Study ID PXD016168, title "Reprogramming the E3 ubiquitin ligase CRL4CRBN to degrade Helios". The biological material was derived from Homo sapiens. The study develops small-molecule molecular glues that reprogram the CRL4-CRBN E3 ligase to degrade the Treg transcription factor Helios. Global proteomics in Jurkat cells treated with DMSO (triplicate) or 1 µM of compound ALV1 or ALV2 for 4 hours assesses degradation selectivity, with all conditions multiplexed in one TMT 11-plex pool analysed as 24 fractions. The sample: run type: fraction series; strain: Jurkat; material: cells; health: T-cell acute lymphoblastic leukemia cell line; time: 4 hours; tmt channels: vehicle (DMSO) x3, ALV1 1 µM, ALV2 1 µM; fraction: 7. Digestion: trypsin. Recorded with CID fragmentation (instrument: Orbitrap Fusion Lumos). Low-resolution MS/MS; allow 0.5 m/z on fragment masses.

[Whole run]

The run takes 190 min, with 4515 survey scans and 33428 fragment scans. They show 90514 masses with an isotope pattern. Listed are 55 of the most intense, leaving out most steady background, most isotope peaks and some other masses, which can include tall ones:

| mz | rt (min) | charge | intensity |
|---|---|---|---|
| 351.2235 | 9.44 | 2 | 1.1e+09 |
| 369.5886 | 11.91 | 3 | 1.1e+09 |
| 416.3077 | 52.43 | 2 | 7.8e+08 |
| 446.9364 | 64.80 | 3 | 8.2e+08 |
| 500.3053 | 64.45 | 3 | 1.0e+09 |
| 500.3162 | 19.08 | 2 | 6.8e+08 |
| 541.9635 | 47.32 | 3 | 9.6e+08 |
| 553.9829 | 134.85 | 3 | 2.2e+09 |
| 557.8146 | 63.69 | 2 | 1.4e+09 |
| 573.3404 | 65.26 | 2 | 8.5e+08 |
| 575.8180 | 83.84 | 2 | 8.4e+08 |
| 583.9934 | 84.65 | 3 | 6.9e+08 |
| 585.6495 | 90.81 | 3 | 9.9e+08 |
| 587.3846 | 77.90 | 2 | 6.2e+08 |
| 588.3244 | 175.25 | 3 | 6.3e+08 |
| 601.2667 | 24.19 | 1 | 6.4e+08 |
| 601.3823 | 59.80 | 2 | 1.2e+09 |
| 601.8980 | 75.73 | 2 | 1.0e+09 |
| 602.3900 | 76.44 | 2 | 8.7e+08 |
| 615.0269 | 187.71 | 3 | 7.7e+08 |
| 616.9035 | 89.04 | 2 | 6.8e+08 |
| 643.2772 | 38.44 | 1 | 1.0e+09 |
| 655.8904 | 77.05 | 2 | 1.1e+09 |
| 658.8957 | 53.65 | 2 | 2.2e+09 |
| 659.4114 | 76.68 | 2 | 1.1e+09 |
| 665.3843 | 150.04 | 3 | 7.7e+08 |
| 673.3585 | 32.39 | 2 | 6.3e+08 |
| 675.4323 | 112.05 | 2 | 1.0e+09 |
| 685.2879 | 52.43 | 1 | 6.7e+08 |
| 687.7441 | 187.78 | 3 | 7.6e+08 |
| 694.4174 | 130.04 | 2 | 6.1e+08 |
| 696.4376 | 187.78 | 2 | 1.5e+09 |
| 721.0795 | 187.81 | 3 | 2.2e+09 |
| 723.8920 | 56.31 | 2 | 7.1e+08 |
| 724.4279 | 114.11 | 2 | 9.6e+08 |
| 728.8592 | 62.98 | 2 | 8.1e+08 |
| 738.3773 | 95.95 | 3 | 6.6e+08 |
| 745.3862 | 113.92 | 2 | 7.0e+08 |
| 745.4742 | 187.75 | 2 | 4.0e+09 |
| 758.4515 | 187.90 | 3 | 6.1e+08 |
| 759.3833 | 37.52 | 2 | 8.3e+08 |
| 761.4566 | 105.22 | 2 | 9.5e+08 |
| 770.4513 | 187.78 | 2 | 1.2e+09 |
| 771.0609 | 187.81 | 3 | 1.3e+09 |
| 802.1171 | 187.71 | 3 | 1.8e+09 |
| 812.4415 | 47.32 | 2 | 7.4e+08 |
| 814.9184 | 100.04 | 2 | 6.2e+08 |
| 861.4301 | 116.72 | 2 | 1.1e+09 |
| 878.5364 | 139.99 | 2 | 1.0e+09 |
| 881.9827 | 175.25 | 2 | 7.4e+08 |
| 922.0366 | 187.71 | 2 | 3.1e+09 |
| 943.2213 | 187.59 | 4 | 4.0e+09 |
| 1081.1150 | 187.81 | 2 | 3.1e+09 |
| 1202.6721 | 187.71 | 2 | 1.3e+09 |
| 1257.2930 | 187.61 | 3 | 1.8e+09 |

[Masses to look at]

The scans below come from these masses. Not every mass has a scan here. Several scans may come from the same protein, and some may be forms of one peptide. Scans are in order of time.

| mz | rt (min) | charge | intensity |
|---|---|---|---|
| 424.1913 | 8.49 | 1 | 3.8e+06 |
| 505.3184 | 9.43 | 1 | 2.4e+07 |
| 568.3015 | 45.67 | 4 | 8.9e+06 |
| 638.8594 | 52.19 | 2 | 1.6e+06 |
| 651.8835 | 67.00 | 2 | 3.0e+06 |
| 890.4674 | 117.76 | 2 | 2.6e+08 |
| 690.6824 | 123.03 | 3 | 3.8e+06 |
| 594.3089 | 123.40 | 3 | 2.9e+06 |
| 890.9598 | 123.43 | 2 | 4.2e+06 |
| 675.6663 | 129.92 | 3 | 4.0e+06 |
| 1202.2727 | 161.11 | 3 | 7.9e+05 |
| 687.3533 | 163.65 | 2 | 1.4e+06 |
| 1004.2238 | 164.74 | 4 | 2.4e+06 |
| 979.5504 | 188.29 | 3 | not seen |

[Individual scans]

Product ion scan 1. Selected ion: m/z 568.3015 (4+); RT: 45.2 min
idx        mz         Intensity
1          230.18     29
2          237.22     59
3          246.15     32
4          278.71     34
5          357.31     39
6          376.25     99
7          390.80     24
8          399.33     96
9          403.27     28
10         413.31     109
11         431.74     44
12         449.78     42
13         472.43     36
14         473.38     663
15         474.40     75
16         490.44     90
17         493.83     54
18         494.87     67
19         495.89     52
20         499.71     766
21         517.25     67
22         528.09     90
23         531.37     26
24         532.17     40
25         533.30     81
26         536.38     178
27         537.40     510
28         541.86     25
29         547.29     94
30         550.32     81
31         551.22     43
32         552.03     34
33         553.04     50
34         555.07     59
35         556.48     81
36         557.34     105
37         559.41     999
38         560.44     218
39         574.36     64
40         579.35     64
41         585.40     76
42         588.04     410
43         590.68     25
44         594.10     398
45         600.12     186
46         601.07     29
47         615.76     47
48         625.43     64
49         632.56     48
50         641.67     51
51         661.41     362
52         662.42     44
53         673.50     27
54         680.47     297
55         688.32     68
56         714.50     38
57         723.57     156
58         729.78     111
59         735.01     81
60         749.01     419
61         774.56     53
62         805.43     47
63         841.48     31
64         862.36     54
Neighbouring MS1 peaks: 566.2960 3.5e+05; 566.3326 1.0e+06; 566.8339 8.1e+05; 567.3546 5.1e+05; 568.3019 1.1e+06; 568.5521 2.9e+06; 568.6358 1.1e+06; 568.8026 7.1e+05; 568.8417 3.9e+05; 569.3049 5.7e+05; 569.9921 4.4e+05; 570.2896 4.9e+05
Assigned peaks: {"559.41": "b8^2", "499.71": "b11^3", "473.38": "y2", "537.40": "b12^3", "749.01": "b11^2", "661.41": "y4", "680.47": "b10^2", "600.12": "b14^3", "723.57": "y10^2", "413.31": "b6^2", "557.34": "y3-NH3", "376.25": "y1", "556.48": "y3-H2O", "550.32": "b8-H2O^2", "474.40": "y2 iso1", "688.32": "b5", "517.25": "b3", "574.36": "y3", "774.56": "y5", "615.76": "b9^2", "805.43": "b12^2", "662.42": "y4 iso1"}
Shortlist:
  (tmt)-ASENGHYELEHLSTPK(tmt) | firm, 99%

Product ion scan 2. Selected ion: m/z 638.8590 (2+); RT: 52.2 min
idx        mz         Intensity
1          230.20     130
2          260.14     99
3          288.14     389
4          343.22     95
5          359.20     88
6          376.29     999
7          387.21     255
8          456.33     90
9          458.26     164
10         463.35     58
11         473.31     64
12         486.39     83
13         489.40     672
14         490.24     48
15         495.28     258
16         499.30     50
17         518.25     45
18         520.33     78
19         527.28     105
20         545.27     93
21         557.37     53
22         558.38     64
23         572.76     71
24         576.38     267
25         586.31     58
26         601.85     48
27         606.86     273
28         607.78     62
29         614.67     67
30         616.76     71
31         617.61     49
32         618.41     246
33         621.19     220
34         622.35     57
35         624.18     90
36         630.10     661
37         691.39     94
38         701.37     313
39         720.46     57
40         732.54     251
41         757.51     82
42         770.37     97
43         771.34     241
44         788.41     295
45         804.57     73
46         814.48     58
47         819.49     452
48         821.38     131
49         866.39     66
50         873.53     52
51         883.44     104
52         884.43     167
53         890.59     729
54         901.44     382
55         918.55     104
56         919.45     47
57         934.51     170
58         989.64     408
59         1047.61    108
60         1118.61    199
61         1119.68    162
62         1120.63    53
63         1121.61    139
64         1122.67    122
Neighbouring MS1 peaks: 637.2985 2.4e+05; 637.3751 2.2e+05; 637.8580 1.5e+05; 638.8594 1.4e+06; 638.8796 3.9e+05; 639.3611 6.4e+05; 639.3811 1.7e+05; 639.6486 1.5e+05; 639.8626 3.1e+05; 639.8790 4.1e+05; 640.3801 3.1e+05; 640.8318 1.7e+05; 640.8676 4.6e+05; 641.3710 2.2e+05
Assigned peaks: {"376.29": "y1", "890.59": "y6", "489.40": "y2", "630.10": "parent-H2O^2", "819.49": "y5", "989.64": "y7", "288.14": "b2", "901.44": "b8", "788.41": "b7", "495.28": "y7^2", "387.21": "b3", "732.54": "y4", "618.41": "y3", "771.34": "b7-NH3", "884.43": "b8-NH3", "458.26": "b4", "527.28": "b5-H2O", "883.44": "b8-H2O", "260.14": "a2", "770.37": "b7-H2O", "545.27": "b5", "359.20": "a3", "490.24": "y2 iso1"}
Shortlist:
  TWVASNEIK(tmt) | firm, 99%

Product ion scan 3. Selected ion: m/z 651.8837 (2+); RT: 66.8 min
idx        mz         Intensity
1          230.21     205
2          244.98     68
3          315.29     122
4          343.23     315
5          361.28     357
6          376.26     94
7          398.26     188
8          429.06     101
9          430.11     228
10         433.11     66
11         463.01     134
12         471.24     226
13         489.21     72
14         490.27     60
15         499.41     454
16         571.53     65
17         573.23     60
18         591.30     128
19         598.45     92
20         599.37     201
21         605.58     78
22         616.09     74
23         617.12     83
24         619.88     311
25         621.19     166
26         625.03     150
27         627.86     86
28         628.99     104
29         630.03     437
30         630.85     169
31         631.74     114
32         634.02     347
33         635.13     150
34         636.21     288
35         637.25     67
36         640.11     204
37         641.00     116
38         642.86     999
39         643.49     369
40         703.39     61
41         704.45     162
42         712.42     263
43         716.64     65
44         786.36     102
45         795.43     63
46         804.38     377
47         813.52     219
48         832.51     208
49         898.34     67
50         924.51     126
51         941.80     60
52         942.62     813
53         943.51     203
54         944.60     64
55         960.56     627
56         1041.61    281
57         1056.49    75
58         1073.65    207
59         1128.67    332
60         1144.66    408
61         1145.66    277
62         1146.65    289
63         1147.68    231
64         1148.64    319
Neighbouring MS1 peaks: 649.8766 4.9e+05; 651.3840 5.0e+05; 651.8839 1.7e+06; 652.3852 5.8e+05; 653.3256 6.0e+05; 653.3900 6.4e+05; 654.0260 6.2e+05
Assigned peaks: {"642.86": "parent-H2O^2", "942.62": "b6", "960.56": "y8", "361.28": "y3", "1128.67": "b8", "343.23": "b1", "1041.61": "b7", "712.42": "b4", "471.24": "b2", "813.52": "b5", "832.51": "y7", "599.37": "b3", "704.45": "y6", "591.30": "y5", "924.51": "b6-H2O", "315.29": "a1", "571.53": "a3", "795.43": "b5-H2O", "573.23": "y5-H2O"}
Shortlist:
  (tmt)-LQQLTEVSR | firm, 99%

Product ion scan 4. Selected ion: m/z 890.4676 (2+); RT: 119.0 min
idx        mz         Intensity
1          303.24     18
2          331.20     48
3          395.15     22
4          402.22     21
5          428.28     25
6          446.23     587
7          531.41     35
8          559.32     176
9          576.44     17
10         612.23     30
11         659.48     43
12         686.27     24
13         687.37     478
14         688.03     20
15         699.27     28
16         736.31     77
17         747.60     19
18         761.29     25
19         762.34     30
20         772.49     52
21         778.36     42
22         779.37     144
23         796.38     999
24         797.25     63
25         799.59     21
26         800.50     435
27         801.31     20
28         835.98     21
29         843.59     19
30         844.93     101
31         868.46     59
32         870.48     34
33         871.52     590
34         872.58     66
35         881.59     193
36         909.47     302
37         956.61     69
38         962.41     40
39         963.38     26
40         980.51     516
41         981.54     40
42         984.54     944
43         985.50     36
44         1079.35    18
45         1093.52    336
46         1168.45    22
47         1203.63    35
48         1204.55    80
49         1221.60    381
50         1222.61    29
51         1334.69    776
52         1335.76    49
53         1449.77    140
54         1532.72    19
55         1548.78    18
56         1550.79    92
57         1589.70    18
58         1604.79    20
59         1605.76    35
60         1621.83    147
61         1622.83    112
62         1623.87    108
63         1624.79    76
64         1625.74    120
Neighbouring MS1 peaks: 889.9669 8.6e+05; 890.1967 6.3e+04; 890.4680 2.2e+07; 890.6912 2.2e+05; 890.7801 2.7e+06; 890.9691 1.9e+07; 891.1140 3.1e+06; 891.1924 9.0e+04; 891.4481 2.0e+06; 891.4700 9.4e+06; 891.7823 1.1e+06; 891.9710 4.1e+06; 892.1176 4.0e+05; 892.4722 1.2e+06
Assigned peaks: {"796.38": "y7", "984.54": "b7", "1334.69": "y12", "871.52": "b6", "446.23": "b2", "980.51": "y9", "687.37": "b4", "800.50": "b5", "1221.60": "y11", "1093.52": "y10", "909.47": "y8", "881.59": "parent-H2O^2", "559.32": "b3", "779.37": "y7-NH3", "1449.77": "y13", "1204.55": "y11-NH3", "956.61": "a7", "872.58": "b6 iso1", "797.25": "y7 iso1", "772.49": "a5", "1335.76": "y12 iso1", "331.20": "b1", "659.48": "a4", "778.36": "y7-H2O", "981.54": "y9 iso1", "962.41": "y9-H2O", "985.50": "b7 iso1", "1203.63": "y11-H2O", "1605.76": "b13", "531.41": "a3", "612.23": "y5", "1222.61": "y11 iso1", "699.27": "y6", "428.28": "b2-H2O", "395.15": "y3", "801.31": "b5 iso1", "303.24": "a1", "1548.78": "b12"}
Shortlist:
  (tmt)-TDIQIALPSGC(cam)YGR | firm, 99%

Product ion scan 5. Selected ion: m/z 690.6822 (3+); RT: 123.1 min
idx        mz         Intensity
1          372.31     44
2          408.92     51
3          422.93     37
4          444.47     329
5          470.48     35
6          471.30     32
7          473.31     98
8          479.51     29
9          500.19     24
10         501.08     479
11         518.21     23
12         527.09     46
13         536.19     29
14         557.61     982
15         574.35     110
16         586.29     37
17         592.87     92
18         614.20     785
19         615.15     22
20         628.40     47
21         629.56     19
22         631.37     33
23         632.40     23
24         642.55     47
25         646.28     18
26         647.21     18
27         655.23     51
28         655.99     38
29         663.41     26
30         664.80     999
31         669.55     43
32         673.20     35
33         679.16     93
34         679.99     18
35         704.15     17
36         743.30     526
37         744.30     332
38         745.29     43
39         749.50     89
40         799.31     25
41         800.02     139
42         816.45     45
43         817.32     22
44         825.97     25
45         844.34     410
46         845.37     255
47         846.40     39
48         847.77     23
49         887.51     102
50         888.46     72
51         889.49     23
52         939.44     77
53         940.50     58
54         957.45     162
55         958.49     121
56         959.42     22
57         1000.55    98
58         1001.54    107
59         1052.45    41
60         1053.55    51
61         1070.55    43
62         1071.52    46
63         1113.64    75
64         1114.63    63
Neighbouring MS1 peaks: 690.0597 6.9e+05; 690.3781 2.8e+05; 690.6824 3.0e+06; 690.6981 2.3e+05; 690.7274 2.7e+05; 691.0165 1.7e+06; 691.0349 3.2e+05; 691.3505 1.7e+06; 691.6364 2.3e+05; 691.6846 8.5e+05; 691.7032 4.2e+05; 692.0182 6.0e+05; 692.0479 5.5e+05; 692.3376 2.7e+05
Assigned peaks: {"664.80": "b11^2", "557.61": "b9^2", "614.20": "b10^2", "743.30": "y6", "501.08": "b8^2", "844.34": "y7", "744.30": "y6 iso1", "444.47": "b7^2", "845.37": "y7 iso1", "957.45": "y8", "958.49": "y8 iso1", "887.51": "b7", "1000.55": "b8", "939.44": "y8-H2O", "1113.64": "b9", "888.46": "b7 iso1", "1114.63": "b9 iso1", "940.50": "y8-H2O iso1", "816.45": "b6", "1070.55": "y9", "1052.45": "y9-H2O", "631.37": "b4", "500.19": "y4-H2O", "518.21": "y4", "817.32": "b6 iso1", "646.28": "y5"}
Shortlist:
  (tmt)-AGLC(cam)GQALLLTPQDC(cam)SH | firm, 99%

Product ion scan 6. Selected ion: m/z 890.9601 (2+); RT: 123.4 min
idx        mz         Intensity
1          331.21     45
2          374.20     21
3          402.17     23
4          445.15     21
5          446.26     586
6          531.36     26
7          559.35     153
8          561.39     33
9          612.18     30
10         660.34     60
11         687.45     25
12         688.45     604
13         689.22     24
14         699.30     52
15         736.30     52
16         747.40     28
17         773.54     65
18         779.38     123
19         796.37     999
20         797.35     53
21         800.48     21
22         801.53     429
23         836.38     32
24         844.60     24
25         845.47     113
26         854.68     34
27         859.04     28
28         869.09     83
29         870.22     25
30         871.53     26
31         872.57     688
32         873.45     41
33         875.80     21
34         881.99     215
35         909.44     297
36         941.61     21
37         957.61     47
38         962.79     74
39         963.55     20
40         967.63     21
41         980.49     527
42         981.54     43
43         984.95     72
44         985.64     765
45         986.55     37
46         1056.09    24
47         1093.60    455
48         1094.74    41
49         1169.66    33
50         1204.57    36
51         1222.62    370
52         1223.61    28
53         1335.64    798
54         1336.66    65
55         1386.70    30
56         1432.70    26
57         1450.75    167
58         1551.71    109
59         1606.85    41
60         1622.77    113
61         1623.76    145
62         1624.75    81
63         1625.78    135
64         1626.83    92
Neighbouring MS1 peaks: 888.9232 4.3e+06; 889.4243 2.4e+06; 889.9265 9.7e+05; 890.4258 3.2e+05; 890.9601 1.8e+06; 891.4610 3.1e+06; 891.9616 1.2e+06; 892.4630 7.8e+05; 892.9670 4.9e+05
Against scan 4, this peptide measures about 0.99 Da heavier. Recurring here: that scan's b1, b2, b3, y6, y7, y8, y9 and y10.
Assigned peaks: {"796.37": "y7", "1335.64": "y12", "985.64": "b7", "872.57": "b6", "688.45": "b4", "446.26": "b2", "980.49": "y9", "1093.60": "y10", "801.53": "b5", "1222.62": "y11", "909.44": "y8", "881.99": "parent-H2O^2", "1450.75": "y13", "559.35": "b3", "779.38": "y7-NH3", "773.54": "a5", "1336.66": "y12 iso1", "660.34": "a4", "797.35": "y7 iso1", "699.30": "y6", "957.61": "a7", "331.21": "b1", "981.54": "y9 iso1", "1094.74": "y10 iso1", "873.45": "b6 iso1", "1606.85": "b13", "986.55": "b7 iso1", "1204.57": "y11-H2O", "1169.66": "b9", "1386.70": "b11", "1223.61": "y11 iso1", "531.36": "a3", "1432.70": "y13-H2O", "844.60": "a6", "967.63": "b7-H2O"}
Shortlist:
  (tmt)-TDIQ(deam)IALPSGC(cam)YGR | firm, 99%

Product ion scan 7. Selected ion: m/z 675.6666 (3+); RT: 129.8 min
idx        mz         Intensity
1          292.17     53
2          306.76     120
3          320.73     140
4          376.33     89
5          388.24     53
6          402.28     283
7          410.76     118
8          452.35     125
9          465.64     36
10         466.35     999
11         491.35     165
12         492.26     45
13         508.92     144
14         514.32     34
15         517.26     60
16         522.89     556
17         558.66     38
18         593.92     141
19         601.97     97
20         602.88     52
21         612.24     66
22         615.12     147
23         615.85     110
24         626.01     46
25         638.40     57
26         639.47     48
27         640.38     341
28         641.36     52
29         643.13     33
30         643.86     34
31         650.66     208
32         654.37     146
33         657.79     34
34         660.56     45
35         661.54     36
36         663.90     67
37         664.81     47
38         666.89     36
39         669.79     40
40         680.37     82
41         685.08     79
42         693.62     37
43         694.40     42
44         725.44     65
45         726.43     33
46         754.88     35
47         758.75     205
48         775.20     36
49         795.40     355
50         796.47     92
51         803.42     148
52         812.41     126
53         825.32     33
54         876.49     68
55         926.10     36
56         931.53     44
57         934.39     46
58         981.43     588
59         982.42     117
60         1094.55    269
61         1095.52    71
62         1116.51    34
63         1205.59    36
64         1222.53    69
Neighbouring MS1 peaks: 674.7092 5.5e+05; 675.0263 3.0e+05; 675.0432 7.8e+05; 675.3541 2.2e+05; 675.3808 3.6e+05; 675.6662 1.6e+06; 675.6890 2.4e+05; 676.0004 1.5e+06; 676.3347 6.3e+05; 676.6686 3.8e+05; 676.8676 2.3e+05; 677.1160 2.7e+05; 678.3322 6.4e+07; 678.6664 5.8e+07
Assigned peaks: {"466.35": "b5^2", "981.43": "y7", "522.89": "b6^2", "795.40": "y6", "640.38": "b3", "402.28": "y3", "1094.55": "y8", "491.35": "y7^2", "803.42": "b4", "320.73": "b3^2", "812.41": "b10^2", "982.42": "y7 iso1", "615.85": "b7^2", "796.47": "y6 iso1", "680.37": "y5", "1095.52": "y8 iso1", "1222.53": "y9", "876.49": "b11^2", "517.26": "y4", "641.36": "b3 iso1", "931.53": "b5", "1205.59": "y9-NH3", "926.10": "b12^2", "754.88": "b9^2"}
Shortlist:
  (tmt)-SWHYQLWDYDQVR | firm, 99%

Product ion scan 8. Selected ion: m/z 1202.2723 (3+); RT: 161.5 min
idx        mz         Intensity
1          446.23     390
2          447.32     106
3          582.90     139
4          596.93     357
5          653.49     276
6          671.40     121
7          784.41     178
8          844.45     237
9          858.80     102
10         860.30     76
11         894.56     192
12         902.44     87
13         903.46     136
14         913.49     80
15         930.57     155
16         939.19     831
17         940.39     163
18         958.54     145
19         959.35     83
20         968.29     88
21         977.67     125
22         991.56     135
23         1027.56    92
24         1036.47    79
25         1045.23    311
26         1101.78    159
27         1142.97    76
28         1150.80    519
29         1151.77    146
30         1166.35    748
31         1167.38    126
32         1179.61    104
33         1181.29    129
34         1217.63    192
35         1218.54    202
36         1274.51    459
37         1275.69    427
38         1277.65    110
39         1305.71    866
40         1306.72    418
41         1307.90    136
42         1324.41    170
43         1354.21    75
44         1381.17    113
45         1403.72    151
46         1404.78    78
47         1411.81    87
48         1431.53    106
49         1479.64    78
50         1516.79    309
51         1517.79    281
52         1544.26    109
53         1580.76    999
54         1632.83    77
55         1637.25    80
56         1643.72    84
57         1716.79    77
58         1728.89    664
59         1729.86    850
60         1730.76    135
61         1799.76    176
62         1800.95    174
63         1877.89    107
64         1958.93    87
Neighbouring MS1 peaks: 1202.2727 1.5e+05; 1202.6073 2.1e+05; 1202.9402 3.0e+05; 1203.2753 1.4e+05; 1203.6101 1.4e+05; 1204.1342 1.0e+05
Assigned peaks: {"1580.76": "y32^2", "1305.71": "b11", "1729.86": "y16 iso1", "939.19": "b18^2", "1166.35": "b22^2", "1728.89": "y16", "1150.80": "y23^2", "1274.51": "y12", "1306.72": "b11 iso1", "446.23": "b2", "596.93": "b10^2", "1045.23": "b20^2", "1516.79": "y14", "1517.79": "y14 iso1", "653.49": "b11^2", "844.45": "y8", "894.56": "b17-H2O^2", "1217.63": "y11", "784.41": "b6", "1799.76": "y17", "1800.95": "y17 iso1", "1324.41": "y26^2", "1101.78": "b21^2", "1403.72": "y13", "958.54": "b8", "903.46": "b17^2", "991.56": "y9", "671.40": "b5", "1381.17": "b26^2", "1277.65": "a11", "1544.26": "b29^2", "447.32": "b2 iso1", "1027.56": "a9", "959.35": "b8 iso1", "1404.78": "y13 iso1", "1479.64": "b28^2", "1716.79": "b16-H2O"}
Shortlist:
  (tmt)-TDPAGLSSPHLPGTSSAAPDLEGPEFPVESVASR | firm, 99%

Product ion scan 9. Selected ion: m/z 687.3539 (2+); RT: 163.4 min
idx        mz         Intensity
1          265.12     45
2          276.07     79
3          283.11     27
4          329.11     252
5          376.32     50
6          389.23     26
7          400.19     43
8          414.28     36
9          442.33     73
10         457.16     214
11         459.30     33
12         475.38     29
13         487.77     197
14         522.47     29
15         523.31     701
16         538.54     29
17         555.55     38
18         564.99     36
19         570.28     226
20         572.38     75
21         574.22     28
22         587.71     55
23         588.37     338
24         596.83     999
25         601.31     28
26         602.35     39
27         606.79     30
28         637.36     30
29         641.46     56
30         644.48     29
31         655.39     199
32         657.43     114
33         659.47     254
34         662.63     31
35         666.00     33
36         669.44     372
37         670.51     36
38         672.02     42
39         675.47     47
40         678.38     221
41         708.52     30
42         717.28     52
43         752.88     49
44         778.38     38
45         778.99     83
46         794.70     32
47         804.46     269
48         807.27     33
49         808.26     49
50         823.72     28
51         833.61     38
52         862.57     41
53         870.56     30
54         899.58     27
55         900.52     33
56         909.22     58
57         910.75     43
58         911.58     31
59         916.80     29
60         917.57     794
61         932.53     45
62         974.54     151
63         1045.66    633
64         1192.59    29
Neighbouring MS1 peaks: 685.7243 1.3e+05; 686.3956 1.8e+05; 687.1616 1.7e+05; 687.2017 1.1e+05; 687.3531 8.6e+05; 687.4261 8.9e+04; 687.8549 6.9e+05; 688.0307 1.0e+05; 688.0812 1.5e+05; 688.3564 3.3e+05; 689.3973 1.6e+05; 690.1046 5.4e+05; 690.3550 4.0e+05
Assigned peaks: {"917.57": "b6", "1045.66": "b8", "804.46": "b5", "329.11": "y2", "570.28": "y5", "678.38": "parent-H2O^2", "457.16": "y4", "974.54": "b7", "657.43": "b4", "717.28": "y6", "400.19": "y3", "414.28": "b2", "900.52": "b6-NH3", "1192.59": "b9", "899.58": "b6-H2O"}
Shortlist:
  (tmt)-IADQFLGAM(ox)Y | firm, 99%

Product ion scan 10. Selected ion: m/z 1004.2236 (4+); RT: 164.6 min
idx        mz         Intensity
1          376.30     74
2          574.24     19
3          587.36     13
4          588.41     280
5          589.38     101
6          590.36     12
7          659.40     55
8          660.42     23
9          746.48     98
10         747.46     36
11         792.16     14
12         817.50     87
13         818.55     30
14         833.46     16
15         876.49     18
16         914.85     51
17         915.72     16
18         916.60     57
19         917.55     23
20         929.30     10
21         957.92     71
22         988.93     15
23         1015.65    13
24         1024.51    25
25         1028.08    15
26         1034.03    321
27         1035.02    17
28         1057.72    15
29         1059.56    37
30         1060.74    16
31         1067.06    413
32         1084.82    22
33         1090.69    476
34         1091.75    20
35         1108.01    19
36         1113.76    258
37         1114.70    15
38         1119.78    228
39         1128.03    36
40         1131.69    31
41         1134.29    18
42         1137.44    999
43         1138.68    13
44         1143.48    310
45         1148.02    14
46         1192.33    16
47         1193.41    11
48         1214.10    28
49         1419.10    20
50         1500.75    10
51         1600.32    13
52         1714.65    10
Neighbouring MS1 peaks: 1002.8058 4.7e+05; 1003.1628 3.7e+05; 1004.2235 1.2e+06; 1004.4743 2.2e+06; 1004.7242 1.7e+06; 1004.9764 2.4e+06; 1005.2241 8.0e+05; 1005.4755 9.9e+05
Assigned peaks: {"588.41": "y3", "589.38": "y3 iso1", "746.48": "y5", "817.50": "y6", "376.30": "y1", "916.60": "y7", "659.40": "y4", "747.46": "y5 iso1", "818.55": "y6 iso1", "660.42": "y4 iso1", "917.55": "y7 iso1", "1015.65": "y8"}
Shortlist:
  (tmt)-DNDFSYRPNMIC(cam)NFLHENEDEEVVASAPDK(tmt) | good, 90%

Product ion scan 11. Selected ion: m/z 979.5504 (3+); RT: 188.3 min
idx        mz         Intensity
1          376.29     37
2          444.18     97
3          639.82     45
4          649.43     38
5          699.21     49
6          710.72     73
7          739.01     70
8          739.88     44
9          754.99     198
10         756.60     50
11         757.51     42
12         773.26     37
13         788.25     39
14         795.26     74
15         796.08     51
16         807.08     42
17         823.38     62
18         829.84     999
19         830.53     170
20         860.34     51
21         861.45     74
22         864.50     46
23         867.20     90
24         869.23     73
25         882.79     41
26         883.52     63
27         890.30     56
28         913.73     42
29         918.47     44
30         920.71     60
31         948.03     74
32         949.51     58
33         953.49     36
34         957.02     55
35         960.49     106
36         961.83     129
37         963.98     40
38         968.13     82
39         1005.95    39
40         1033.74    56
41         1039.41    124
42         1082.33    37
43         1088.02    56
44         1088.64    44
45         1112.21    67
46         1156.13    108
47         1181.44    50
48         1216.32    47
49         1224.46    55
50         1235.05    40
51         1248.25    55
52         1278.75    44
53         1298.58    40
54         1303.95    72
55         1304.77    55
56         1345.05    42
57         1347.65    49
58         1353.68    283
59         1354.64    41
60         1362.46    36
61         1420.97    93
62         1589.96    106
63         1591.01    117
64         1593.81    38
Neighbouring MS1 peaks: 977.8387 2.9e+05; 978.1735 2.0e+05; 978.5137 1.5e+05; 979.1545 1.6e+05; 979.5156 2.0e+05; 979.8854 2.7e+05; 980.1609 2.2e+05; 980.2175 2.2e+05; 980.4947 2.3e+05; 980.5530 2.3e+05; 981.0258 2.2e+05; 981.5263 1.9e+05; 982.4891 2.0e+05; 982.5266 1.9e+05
Assigned peaks: {"1353.68": "b25^2", "830.53": "y16^2", "1039.41": "b19^2", "1591.01": "b15 iso1", "1589.96": "b15", "444.18": "y4", "1303.95": "b24^2", "739.01": "b14^2", "860.34": "y8", "1347.65": "y12"}
Shortlist:
  (tmt)-APILLALVAGEAAGIMENISDDVIVGR | good, 90%

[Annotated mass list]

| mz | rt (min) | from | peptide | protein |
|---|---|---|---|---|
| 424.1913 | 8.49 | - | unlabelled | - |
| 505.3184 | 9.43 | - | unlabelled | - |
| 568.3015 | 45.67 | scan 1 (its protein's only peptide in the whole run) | (tmt)-ASENGHYELEHLSTPK(tmt) | SNUPN (rests on one peptide) |
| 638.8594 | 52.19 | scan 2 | TWVASNEIK(tmt) | CNOT3 |
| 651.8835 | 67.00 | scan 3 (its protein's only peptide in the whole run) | (tmt)-LQQLTEVSR | ESCO1 (rests on one peptide) |
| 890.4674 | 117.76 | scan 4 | (tmt)-TDIQIALPSGC(cam)YGR | DUT |
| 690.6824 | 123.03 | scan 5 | (tmt)-AGLC(cam)GQALLLTPQDC(cam)SH | ACTMAP |
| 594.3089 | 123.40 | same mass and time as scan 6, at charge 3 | (tmt)-TDIQ(deam)IALPSGC(cam)YGR | DUT |
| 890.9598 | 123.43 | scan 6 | (tmt)-TDIQ(deam)IALPSGC(cam)YGR | DUT |
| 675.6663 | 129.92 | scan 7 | (tmt)-SWHYQLWDYDQVR | ACTMAP |
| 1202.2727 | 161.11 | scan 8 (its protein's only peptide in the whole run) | (tmt)-TDPAGLSSPHLPGTSSAAPDLEGPEFPVESVASR | ASXL1 (rests on one peptide) |
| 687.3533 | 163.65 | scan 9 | (tmt)-IADQFLGAM(ox)Y | KDM1A |
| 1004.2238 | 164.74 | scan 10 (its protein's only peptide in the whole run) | (tmt)-DNDFSYRPNMIC(cam)NFLHENEDEEVVASAPDK(tmt) | GTF3C6 (rests on one peptide) |
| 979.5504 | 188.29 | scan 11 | (tmt)-APILLALVAGEAAGIMENISDDVIVGR | KDM1A |

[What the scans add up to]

- Scans 5 and 7: 2 peptides of Actin maturation protease (ACTMAP, Q5BKX5). These scans cover residues 294-306 and 335-351 of its 351 residues.
- Scans 9 and 11: 2 peptides of Lysine-specific histone demethylase 1A (KDM1A, O60341). These scans cover residues 700-726 and 825-834 of its 852 residues.